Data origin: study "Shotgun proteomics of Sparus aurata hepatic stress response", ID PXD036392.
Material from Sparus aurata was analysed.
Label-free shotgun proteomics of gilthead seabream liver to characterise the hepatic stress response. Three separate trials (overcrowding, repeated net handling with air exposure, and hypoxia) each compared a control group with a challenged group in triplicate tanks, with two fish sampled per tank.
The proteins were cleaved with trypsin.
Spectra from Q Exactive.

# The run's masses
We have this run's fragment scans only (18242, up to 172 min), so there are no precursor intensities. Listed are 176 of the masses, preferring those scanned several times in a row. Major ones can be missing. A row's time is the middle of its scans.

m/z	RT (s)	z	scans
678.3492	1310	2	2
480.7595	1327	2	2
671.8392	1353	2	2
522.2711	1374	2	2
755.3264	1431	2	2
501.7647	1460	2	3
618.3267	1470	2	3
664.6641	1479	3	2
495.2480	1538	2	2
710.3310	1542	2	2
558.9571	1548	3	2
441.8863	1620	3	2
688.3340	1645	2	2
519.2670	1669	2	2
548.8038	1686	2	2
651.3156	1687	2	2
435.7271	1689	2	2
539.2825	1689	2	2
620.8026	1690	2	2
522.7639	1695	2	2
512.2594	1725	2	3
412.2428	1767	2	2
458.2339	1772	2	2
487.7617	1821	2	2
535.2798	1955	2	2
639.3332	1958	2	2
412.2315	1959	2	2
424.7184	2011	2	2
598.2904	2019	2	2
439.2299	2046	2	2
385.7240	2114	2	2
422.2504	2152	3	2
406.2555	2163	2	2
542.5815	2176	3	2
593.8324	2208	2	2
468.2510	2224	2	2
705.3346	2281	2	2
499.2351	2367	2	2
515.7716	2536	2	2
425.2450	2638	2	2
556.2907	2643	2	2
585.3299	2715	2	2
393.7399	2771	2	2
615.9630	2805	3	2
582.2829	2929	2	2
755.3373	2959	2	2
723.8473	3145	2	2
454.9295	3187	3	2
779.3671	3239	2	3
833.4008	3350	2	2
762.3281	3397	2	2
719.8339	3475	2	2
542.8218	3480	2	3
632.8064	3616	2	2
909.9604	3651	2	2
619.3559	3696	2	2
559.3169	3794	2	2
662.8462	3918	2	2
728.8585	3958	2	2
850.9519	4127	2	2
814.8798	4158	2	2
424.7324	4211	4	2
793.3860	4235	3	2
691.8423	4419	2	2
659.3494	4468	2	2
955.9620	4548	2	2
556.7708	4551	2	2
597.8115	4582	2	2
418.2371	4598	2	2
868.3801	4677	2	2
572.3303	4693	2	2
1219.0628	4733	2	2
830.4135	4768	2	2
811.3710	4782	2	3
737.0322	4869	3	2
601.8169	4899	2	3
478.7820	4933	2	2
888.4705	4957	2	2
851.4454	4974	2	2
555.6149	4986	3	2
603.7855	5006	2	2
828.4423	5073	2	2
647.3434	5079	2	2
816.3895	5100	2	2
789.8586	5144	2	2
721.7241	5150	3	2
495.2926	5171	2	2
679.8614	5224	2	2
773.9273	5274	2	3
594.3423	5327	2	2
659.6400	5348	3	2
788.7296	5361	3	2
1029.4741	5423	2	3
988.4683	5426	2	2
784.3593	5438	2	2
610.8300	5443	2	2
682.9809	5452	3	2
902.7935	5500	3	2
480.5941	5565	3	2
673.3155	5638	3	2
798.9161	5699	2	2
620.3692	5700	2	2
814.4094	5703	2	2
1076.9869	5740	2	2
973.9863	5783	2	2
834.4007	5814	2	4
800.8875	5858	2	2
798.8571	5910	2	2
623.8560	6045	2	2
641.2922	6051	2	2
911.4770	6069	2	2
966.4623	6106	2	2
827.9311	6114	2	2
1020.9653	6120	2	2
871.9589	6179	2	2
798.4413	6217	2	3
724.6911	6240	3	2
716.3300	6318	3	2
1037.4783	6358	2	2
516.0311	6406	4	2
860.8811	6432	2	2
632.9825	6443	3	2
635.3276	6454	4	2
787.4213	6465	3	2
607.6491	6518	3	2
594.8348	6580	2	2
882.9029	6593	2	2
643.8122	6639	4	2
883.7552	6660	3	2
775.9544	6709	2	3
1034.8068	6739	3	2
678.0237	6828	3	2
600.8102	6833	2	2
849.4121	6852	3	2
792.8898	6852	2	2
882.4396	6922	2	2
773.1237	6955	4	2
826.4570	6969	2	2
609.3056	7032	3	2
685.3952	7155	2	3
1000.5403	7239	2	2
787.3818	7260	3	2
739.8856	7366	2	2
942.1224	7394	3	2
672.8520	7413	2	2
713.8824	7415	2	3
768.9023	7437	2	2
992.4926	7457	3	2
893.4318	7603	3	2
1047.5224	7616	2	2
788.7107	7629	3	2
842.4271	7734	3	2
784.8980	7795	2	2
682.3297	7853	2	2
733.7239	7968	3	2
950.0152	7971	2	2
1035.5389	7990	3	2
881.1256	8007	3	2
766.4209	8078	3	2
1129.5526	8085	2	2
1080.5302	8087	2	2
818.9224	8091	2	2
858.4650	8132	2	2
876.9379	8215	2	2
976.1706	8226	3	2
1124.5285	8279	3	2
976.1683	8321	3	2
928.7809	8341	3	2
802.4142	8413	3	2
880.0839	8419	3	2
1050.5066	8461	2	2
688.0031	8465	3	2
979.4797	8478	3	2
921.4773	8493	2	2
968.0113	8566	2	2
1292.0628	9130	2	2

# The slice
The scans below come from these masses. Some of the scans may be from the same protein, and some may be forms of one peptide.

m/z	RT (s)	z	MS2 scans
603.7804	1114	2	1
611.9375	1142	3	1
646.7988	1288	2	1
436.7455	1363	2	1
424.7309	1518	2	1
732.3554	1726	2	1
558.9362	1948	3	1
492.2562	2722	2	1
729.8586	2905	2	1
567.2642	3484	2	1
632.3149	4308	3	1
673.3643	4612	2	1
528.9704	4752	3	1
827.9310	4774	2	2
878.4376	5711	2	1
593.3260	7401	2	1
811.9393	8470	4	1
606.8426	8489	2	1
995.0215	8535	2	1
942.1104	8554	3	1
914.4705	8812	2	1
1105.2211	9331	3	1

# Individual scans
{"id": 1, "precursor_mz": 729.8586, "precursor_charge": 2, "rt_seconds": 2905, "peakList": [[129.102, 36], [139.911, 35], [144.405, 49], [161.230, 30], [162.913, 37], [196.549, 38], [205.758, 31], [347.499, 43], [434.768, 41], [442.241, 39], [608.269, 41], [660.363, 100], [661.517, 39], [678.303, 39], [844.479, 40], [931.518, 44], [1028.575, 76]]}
Fragment assignments:
ion	m/z
y6	660.363
y8 +IA	844.479
y9 +S	931.518
y10 +P	1028.575
Match: EGEDPSIAPSTISR, strong
Source protein: E3 ubiquitin-protein ligase pellino homolog 2-like (LOC115574323, A0A671YNX0)

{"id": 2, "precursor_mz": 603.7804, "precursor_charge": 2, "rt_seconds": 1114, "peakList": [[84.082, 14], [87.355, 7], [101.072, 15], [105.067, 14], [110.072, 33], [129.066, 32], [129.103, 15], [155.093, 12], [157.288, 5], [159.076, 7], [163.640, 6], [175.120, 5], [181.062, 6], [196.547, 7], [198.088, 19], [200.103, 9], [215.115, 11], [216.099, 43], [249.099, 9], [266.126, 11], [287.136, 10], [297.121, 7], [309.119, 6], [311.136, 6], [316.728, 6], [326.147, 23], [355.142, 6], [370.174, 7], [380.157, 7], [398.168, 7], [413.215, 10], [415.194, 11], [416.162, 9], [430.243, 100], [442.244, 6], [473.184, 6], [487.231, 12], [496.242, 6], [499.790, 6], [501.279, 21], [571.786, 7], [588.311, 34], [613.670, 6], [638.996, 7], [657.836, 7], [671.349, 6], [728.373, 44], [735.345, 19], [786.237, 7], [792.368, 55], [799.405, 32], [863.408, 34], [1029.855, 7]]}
Fragment assignments:
ion	m/z
y1 +R	175.120
y4 +PGT	430.243
y5 +A	501.279
y6 +S	588.311
y7 +M[Oxidation]	735.345
y8 +G	792.368
y9 +A	863.408
y10²⁺ +Q	496.242
b2 +GA	129.066
b3 +S	216.099
b5 +QA	415.194
y4-NH3	413.215
y7-CH4SO	671.349
y8-CH4SO	728.373
y9-CH4SO	799.405
y10-H2O²⁺	487.231
b3-H2O	198.088
b4-H2O	326.147
b5-NH3	398.168
a2	101.072
precursor-CH4SO²⁺	571.786
int(AS)	159.076
int(QA)	200.103
int(ASQ)	287.136
Match: GASQAGM[Oxidation]SAPGTR, very strong
Source protein: Calponin (CNN3, A0A671X878)

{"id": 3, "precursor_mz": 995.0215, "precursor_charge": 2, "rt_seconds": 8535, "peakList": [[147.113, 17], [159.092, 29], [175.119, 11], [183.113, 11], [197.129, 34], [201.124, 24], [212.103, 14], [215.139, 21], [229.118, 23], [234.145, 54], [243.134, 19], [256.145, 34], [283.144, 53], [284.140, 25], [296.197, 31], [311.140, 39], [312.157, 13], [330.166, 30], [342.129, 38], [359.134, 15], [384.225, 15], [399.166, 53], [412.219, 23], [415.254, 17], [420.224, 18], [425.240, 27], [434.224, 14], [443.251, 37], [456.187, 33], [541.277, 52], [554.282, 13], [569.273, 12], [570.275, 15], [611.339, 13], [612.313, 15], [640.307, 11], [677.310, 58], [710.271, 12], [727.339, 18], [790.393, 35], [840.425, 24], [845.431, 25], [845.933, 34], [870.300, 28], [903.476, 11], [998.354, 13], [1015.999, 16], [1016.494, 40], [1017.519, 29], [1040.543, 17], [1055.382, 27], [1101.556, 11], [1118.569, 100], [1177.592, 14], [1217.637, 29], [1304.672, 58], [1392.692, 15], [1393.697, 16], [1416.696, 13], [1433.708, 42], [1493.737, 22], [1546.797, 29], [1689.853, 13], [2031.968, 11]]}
Fragment assignments:
ion	m/z
y1 +K	147.113
y2 +S	234.145
y4 +AE	434.224
y6 +NE	677.310
y7 +L	790.393
y8 +L	903.476
y9 +N	1017.519
y10 +T	1118.569
y11 +V	1217.637
y12 +S	1304.672
y13 +E	1433.708
y14 +L	1546.797
b2 +IT	215.139
b4 +VE	443.251
y13-NH3	1416.696
b2-H2O	197.129
b3-H2O	296.197
b4-H2O	425.240
a4	415.254
int(TVE-H2O)	312.157
int(TVE)	330.166
Match: ITVELESVTNLLNEAESK, very strong
Source protein: Myosin, heavy chain 11a, smooth muscle (MYH11, A0A671WNR2)

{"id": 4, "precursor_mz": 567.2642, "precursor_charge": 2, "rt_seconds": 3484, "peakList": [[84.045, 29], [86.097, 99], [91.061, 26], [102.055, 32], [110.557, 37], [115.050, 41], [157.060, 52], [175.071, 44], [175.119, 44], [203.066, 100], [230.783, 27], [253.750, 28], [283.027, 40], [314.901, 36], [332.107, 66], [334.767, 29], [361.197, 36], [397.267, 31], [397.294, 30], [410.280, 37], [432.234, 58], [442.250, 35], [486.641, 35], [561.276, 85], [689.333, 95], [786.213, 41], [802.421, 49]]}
Fragment assignments:
ion	m/z
y1 +R	175.119
y2 +W	361.197
y3 +A	432.234
y4 +E	561.276
y5 +Q	689.333
y6 +L	802.421
b2 +SD	203.066
b3 +E	332.107
a2	175.071
immonium E-H2O	84.045
immonium L/I	86.097
immonium E	102.055
Match: SDELQEAWR, very strong
Source protein: Glucose-6-phosphate 1-dehydrogenase (G6PD, A0A671XWC8)

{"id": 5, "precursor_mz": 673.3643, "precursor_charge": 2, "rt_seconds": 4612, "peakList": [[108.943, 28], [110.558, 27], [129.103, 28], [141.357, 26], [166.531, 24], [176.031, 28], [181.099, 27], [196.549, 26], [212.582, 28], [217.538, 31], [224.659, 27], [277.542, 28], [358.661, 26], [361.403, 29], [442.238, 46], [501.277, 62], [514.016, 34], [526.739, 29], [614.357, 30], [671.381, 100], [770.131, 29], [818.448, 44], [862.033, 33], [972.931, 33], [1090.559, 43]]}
Fragment assignments:
ion	m/z
y4	501.277
y5 +L	614.357
y6 +G	671.381
y7 +F	818.448
y10 +GTN	1090.559
a2	129.103
Match: VGVGTNFGLPQTR, strong
Source protein: Neurobeachin (LRBA, A0A671UAJ2)

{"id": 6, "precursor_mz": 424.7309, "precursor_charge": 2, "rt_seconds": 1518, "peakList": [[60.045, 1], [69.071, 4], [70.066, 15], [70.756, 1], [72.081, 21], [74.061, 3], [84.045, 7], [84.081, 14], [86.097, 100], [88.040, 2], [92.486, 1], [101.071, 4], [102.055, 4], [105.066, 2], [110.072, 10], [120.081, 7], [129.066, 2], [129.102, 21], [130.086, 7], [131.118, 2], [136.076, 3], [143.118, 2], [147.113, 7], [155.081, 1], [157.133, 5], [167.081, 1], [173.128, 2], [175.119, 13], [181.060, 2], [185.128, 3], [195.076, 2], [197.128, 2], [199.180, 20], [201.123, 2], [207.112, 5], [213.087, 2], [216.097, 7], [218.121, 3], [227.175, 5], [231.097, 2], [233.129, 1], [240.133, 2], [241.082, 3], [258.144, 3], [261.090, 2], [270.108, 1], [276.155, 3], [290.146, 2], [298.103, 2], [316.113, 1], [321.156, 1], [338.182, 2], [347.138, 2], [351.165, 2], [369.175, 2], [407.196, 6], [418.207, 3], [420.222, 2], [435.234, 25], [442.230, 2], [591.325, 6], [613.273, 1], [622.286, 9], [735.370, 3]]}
Fragment assignments:
ion	m/z
y1 +K	147.113
y2 +E	276.155
y3 +M	407.196
y5 +SQ	622.286
y6 +L	735.370
b2 +IL	227.175
y1-H2O	129.102
y1-NH3	130.086
y2-H2O	258.144
a2	199.180
int(LS-CO)	173.128
int(LS)	201.123
int(SQ)	216.097
int(ME)	261.090
int(SQM)	347.138
immonium S	60.045
immonium E-H2O	84.045
immonium K-NH3	84.081
immonium L/I	86.097
immonium Q	101.071
immonium E	102.055
Match: ILSQMEK, moderate
Source protein: Aspartate aminotransferase (GOT1, A0A671WT87), if the peptide is right

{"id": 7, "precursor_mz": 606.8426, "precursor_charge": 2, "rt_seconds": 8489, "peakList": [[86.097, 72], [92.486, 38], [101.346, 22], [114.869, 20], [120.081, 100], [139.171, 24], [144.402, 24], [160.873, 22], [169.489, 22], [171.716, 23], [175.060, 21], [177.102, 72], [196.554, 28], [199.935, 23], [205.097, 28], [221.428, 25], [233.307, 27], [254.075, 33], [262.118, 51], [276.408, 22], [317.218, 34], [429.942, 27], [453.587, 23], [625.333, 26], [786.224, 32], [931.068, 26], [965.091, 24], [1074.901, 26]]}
Fragment assignments:
ion	m/z
y3 +VAK	317.218
b2 +GF	205.097
b3 +G	262.118
a2	177.102
immonium L/I	86.097
immonium F	120.081
Match: GFGLVQFFVAK, strong
Source protein: vitamin-K-epoxide reductase (warfarin-sensitive) (vkorc1, A0A671YEJ2)

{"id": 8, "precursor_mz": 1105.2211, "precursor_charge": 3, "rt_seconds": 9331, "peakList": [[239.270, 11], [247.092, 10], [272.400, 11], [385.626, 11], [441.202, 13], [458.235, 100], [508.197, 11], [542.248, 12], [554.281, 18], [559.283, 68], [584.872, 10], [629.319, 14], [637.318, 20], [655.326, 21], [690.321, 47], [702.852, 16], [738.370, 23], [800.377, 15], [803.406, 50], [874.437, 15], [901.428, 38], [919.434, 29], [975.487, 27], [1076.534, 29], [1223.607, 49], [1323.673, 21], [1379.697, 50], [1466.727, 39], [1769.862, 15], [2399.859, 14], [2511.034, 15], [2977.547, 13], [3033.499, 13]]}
Fragment assignments:
ion	m/z
y4	458.235
y5 +T	559.283
y6 +M	690.321
y7 +I	803.406
y8 +A	874.437
y9 +T	975.487
y10 +T	1076.534
y11 +F	1223.607
y13 +GV	1379.697
y14 +S	1466.727
b5	542.248
b6 +L	655.326
b8 +TY	919.434
b6-H2O	637.318
b7-H2O	738.370
b8-H2O	901.428
int(PDDIL)	554.281
Match: TPDDILTYPQLFAAGMLSGVFTTAIMTPGER, strong
Source protein: Mitochondrial carnitine/acylcarnitine carrier protein (SLC25A20, A0A671YU53)

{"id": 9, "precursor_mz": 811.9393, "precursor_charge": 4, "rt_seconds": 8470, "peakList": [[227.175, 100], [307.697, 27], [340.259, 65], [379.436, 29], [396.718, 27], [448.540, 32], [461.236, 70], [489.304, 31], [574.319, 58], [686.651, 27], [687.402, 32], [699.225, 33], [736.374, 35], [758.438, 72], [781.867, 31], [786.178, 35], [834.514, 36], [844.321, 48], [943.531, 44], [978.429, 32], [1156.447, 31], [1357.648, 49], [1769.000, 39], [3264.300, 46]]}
Fragment assignments:
ion	m/z
y4	461.236
y5 +I	574.319
y6 +I	687.402
y7 +A	758.438
b2 +LL	227.175
b3 +I	340.259
int(LIVY)	489.304
Match: LLIVYPWTQRHFAGFGNISTNAAIIANEK, strong
Source protein: Ba1 globin, like (HBE1, A0A671UR14)

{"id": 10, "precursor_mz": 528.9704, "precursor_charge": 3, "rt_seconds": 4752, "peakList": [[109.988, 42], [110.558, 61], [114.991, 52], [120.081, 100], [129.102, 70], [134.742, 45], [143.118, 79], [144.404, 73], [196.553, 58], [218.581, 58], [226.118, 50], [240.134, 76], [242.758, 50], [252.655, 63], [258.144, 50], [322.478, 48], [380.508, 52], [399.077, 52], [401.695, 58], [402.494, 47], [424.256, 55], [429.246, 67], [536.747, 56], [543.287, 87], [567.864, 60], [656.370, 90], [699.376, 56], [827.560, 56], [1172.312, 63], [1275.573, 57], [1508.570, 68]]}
Fragment assignments: none made
Match: unknown

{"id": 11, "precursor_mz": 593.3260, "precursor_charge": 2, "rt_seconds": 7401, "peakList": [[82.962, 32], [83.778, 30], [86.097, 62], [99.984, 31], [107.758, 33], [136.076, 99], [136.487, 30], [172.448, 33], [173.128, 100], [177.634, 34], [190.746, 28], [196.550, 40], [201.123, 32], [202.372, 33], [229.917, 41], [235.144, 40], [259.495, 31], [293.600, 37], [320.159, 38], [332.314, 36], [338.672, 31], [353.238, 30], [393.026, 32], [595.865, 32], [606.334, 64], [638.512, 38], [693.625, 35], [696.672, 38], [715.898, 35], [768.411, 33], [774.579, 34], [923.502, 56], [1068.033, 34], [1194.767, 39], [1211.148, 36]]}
Fragment assignments:
ion	m/z
y5	606.334
y8 +GFL	923.502
b3 +VYG	320.159
a2	235.144
immonium L/I	86.097
immonium Y	136.076
Match: VYGFLFGINR, strong
Source protein: Glycine N-acyltransferase-like protein (LOC115596305, A0A671YNK0)

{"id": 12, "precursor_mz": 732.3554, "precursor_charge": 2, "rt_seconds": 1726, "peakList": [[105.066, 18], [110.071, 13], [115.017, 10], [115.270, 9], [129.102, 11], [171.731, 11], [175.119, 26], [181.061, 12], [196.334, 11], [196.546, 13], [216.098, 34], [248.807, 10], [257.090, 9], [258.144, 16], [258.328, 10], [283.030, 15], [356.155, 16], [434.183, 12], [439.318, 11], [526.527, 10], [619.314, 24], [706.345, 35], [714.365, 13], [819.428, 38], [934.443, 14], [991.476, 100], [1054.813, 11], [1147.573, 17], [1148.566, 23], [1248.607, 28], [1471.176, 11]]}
Fragment assignments:
ion	m/z
y1 +R	175.119
y5	619.314
y6 +S	706.345
y7 +L	819.428
y8 +D	934.443
y9 +G	991.476
y11 +GV	1147.573
y12 +T	1248.607
b2 +SQ	216.098
b4-H2O	356.155
int(TGV)	258.144
y11 13C	1148.566
Match: SQTGVGDLSTQNTR, very strong
Source protein: Exocyst complex component Sec8 (EXOC4, A0A671Z1S1)

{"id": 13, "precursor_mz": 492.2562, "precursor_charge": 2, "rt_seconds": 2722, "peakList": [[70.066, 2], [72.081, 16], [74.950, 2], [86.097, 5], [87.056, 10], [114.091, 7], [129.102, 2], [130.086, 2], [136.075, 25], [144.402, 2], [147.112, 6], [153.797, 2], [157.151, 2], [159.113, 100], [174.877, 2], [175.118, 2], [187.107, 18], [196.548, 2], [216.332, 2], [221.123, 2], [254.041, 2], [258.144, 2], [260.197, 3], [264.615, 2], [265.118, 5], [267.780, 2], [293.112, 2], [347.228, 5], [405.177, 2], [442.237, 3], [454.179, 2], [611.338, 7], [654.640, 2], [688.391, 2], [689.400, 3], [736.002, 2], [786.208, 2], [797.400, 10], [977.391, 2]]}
Fragment assignments:
ion	m/z
y1 +K	147.112
y2 +L	260.197
y3 +S	347.228
y5 +YT	611.338
y7 +AD	797.400
b2 +SV	187.107
b3 +A	258.144
y1-H2O	129.102
y1-NH3	130.086
a2	159.113
int(YT)	265.118
immonium V	72.081
immonium L/I	86.097
immonium Y	136.075
Match: SVADYTSLK, very strong
Source protein: Dehydrogenase/reductase (SDR family) member 1 (DHRS1, A0A671XF69)

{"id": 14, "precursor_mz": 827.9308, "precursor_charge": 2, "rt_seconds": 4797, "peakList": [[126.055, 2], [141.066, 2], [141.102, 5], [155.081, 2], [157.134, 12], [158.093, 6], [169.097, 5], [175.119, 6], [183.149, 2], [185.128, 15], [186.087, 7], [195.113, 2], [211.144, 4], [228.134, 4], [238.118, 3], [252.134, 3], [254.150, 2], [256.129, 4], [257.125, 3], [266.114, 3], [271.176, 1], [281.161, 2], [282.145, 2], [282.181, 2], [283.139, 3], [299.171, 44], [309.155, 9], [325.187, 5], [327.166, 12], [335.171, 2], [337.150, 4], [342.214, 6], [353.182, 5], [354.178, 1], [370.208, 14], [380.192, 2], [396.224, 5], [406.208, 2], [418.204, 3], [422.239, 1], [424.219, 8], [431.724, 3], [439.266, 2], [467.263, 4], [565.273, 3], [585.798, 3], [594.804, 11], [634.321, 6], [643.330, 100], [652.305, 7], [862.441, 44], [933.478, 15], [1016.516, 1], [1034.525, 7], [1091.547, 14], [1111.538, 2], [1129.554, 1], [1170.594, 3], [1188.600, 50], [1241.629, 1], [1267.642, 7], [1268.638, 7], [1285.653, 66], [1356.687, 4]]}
Fragment assignments:
ion	m/z
y1 +R	175.119
y3 +NE	418.204
y4 +F	565.273
y5 +S	652.305
y7 +PI	862.441
y8 +A	933.478
y9 +T	1034.525
y10 +G	1091.547
y11 +P	1188.600
y11²⁺	594.804
y12 +P	1285.653
y12²⁺	643.330
y13 +A	1356.687
b2 +AL	185.128
b3 +N	299.171
b4 +A	370.208
b5 +P	467.263
y1-NH3	158.093
y9-H2O	1016.516
y11-H2O	1170.594
y11-H2O²⁺	585.798
y12-H2O	1267.642
y12-NH3	1268.638
y12-H2O²⁺	634.321
b3-H2O	281.161
b3-NH3	282.145
b4-NH3	353.182
a2	157.134
a3	271.176
a4	342.214
a5	439.266
int(AP-CO)	141.102
int(PG)	155.081
int(AP)	169.097
int(PI-CO)	183.149
int(NA)	186.087
int(PP)	195.113
int(PI)	211.144
int(LN)	228.134
int(PGT-H2O)	238.118
int(PPG)	252.134
int(PGT)	256.129
int(API)	282.181
int(NAP)	283.139
int(PGTA)	327.166
int(NAPP)	380.192
int(LNAP)	396.224
int(PPGTA)	424.219
Match: ALNAPPGTAPISFNER, very strong
Source protein: Alanine--glyoxylate aminotransferase (AGXT, A0A671UVS9)

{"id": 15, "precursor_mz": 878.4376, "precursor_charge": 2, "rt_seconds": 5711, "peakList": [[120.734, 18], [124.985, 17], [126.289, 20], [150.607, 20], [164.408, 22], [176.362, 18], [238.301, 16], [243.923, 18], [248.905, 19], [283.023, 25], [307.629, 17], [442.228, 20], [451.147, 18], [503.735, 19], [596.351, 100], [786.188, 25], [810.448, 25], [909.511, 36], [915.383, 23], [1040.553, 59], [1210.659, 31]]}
Fragment assignments:
ion	m/z
y6	596.351
y8 +VD	810.448
y9 +V	909.511
y10 +M	1040.553
y12 +GL	1210.659
Match: SN[Deamidated]GQGTGLMVVDGPGLPR, strong
Source protein: Regulator of microtubule dynamics protein 2 (LOC115597072, A0A671TSQ5)

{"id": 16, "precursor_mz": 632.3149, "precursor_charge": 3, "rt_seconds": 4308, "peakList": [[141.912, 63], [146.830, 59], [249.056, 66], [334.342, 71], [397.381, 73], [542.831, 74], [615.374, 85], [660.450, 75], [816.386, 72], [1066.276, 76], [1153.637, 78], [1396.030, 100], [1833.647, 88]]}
Fragment assignments: none made
Match: unknown

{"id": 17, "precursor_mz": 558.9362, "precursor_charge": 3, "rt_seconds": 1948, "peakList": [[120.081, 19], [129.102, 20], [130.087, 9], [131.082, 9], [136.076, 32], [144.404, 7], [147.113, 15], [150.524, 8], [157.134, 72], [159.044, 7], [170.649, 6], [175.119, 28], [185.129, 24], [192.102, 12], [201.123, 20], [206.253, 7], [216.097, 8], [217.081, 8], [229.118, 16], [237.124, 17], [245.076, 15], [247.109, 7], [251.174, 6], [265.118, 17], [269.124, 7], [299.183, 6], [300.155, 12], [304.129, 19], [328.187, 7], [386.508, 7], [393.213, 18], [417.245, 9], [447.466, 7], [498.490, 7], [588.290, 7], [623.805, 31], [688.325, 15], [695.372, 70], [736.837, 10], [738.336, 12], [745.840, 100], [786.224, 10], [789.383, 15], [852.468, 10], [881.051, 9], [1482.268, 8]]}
Fragment assignments:
ion	m/z
y1 +R	175.119
y3 +LE	417.245
y9²⁺	588.290
y10²⁺ +A	623.805
y11²⁺ +E	688.325
y12²⁺ +D	745.840
b2 +AL	185.129
b3 +D	300.155
y12-H2O²⁺	736.837
a2	157.134
Match: ALDEAQESREELER, strong
Source protein: Myosin, heavy chain 11a, smooth muscle (MYH11, A0A671WNR2)

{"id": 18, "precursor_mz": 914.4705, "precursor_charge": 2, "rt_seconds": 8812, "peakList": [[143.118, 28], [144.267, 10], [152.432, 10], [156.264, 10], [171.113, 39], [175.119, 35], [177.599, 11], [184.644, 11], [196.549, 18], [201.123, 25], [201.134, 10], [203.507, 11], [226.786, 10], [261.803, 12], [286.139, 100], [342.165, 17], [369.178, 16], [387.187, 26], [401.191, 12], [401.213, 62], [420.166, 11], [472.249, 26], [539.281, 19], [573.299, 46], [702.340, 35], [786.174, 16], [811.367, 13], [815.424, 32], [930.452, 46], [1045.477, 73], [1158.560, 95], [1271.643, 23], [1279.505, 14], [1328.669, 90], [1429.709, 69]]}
Fragment assignments:
ion	m/z
y1 +R	175.119
y3 +PE	401.213
y4 +A	472.249
y5 +T	573.299
y6 +E	702.340
y7 +L	815.424
y8 +D	930.452
y9 +D	1045.477
y10 +L	1158.560
y11 +L	1271.643
y12 +G	1328.669
y13 +T	1429.709
b2 +GL	171.113
b3 +D	286.139
b6-H2O	539.281
a2	143.118
int(DITG)	387.187
Match: GLDITGLLDDLETAPER, very strong
Source protein: Aspartate aminotransferase (GOT1, A0A671WT87)

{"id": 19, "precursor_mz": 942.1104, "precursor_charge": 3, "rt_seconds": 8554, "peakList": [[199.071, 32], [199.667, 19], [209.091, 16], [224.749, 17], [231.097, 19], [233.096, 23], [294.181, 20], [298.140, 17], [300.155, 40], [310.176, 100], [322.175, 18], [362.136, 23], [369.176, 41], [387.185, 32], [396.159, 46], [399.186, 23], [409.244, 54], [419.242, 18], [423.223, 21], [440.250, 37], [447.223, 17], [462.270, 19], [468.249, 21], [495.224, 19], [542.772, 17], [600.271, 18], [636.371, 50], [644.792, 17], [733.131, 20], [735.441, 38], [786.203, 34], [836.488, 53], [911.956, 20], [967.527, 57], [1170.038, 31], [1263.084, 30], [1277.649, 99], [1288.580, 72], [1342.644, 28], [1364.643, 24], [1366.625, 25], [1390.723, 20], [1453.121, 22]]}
Fragment assignments: none made
Match: none found

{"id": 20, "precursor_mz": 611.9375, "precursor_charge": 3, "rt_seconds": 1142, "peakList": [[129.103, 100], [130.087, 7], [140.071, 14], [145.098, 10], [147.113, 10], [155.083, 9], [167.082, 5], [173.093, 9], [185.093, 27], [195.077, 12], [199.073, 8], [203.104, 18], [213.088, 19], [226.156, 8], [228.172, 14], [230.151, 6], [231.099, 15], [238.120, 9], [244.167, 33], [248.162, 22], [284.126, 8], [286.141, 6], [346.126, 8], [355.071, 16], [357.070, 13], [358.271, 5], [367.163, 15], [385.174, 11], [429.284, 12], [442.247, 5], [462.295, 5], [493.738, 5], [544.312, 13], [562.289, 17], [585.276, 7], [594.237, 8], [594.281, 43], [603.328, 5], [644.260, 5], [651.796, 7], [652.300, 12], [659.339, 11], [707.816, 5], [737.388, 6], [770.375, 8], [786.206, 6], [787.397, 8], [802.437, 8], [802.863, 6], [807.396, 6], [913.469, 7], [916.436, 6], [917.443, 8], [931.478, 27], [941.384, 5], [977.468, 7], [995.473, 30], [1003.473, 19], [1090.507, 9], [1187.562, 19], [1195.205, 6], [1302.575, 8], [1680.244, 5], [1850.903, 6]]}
Fragment assignments:
ion	m/z
y1 +K	147.113
y2 +P	244.167
y4 +GK	429.284
y5 +N[Deamidated]	544.312
y6 +D	659.339
y7 +Q	787.397
y8 +E	916.436
y9 +S	1003.473
y10 +S	1090.507
y11 +P	1187.562
y11²⁺	594.281
y12 +D	1302.575
y12²⁺	651.796
b2 +ET	231.099
y1-H2O	129.103
y1-NH3	130.087
y2-H2O	226.156
y7-NH3	770.375
y11-H2O²⁺	585.276
b2-H2O	213.088
b3-H2O	284.126
b4-H2O	385.174
a2	203.104
int(TED)	346.126
int(PSSEQD)	644.260
Match: ETATEDPSSEQDN[Deamidated]GKPK, very strong
Source protein: Serine/threonine-protein phosphatase PGAM5, mitochondrial (PGAM5, A0A671TGM7)

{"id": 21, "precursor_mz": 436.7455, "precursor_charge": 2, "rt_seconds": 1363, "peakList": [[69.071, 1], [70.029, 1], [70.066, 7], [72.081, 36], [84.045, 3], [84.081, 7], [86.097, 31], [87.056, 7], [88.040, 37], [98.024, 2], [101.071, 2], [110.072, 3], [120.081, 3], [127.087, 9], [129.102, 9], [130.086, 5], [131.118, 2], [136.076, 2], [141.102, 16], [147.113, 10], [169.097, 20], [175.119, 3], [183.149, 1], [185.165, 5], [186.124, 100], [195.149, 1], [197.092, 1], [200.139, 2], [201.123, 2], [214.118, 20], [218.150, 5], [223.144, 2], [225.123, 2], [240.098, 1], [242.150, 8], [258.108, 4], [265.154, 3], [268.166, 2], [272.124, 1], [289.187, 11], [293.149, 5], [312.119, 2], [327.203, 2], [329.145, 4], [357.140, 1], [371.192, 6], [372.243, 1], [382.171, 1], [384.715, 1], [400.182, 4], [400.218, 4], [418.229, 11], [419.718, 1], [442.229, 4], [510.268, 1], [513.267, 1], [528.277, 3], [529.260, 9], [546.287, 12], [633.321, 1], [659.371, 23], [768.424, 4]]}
Fragment assignments:
ion	m/z
y1 +K	147.113
y2 +A	218.150
y3 +A	289.187
y4 +E	418.229
y5 +Q	546.287
y6 +I	659.371
b2 +NV	214.118
b3 +I	327.203
y1-H2O	129.102
y1-NH3	130.086
y2-H2O	200.139
y2-NH3	201.123
y4-H2O	400.218
y5-H2O	528.277
y5-NH3	529.260
b2-NH3	197.092
a1	87.056
a2	186.124
int(QE-H2O)	240.098
int(IQ)	242.150
int(QE)	258.108
int(EAA)	272.124
int(QEA)	329.145
int(IQE)	371.192
int(QEAA)	400.182
int(IQEA)	442.229
immonium V	72.081
immonium E-H2O	84.045
immonium K-NH3	84.081
immonium L/I	86.097
immonium Q	101.071
Match: NVIQEAAK, very strong
Source protein: L-glutamate gamma-semialdehyde dehydrogenase (ALDH4A1, A0A671VPN3)

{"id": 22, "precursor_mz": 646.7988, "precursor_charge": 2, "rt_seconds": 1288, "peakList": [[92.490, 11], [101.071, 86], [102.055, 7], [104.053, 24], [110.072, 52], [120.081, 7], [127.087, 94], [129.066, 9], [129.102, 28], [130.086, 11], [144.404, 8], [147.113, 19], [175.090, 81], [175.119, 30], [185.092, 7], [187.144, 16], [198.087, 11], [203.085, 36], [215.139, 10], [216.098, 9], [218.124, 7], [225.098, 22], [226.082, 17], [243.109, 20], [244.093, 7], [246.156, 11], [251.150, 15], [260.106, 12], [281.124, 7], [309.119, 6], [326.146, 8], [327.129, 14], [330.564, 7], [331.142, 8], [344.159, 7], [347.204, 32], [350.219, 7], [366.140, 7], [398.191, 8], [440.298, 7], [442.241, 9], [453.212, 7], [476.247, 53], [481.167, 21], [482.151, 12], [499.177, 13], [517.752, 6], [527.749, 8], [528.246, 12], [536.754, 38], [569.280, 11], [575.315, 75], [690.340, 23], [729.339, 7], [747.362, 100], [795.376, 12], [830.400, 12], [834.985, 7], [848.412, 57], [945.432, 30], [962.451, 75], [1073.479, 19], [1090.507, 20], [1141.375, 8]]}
Fragment assignments:
ion	m/z
y1 +R	175.119
y2 +A	246.156
y3 +T	347.204
y4 +E	476.247
y5 +V	575.315
y6 +D	690.340
y7 +G	747.362
y8 +T	848.412
y9 +N	962.451
y10 +Q	1090.507
b2 +AM	203.085
b3 +Q	331.142
y8-H2O	830.400
y9-NH3	945.432
y10-NH3	1073.479
y10-H2O²⁺	536.754
a2	175.090
int(NT-H2O)	198.087
int(NT)	216.098
int(QN)	243.109
int(MQ)	260.106
int(QNT-H2O)	326.146
int(QNT)	344.159
immonium Q	101.071
immonium E	102.055
immonium M	104.053
Match: AMQNTGDVETAR, very strong
Source protein: Catenin beta-1-like (LOC115575352, A0A671YBD4)

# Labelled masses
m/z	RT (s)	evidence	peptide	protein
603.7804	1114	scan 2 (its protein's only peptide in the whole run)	GASQAGM[Oxidation]SAPGTR	CNN3 (rests on one peptide)
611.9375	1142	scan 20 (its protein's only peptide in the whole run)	ETATEDPSSEQDN[Deamidated]GKPK	PGAM5 (rests on one peptide)
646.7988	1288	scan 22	AMQNTGDVETAR	Catenin beta-1-like (A0A671YBD4)
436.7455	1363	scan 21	NVIQEAAK	ALDH4A1
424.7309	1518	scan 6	ILSQMEK (uncertain)	GOT1, if the peptide is right
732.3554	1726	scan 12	SQTGVGDLSTQNTR	EXOC4
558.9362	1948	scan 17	ALDEAQESREELER	MYH11
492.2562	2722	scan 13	SVADYTSLK	DHRS1
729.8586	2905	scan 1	EGEDPSIAPSTISR	E3 ubiquitin-protein ligase pellino homolog 2-like (A0A671YNX0)
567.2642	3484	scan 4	SDELQEAWR	G6PD
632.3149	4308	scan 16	no label	-
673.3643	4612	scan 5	VGVGTNFGLPQTR	LRBA
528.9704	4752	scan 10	no label	-
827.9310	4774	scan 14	ALNAPPGTAPISFNER	AGXT
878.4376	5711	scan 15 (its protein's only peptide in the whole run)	SN[Deamidated]GQGTGLMVVDGPGLPR	Regulator of microtubule dynamics protein 2 (A0A671TSQ5) (rests on one peptide)
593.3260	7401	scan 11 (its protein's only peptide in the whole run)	VYGFLFGINR	Glycine N-acyltransferase-like protein (A0A671YNK0) (rests on one peptide)
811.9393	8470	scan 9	LLIVYPWTQRHFAGFGNISTNAAIIANEK	HBE1
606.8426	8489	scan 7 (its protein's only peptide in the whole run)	GFGLVQFFVAK	vkorc1 (rests on one peptide)
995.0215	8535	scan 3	ITVELESVTNLLNEAESK	MYH11
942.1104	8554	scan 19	no label	-
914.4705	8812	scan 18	GLDITGLLDDLETAPER	GOT1
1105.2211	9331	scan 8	TPDDILTYPQLFAAGMLSGVFTTAIMTPGER	SLC25A20

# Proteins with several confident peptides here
- Scans 3 and 17: 2 peptides of Myosin, heavy chain 11a, smooth muscle (MYH11, A0A671WNR2). These scans cover residues 1278-1295 and 1494-1507 of its 1974 residues.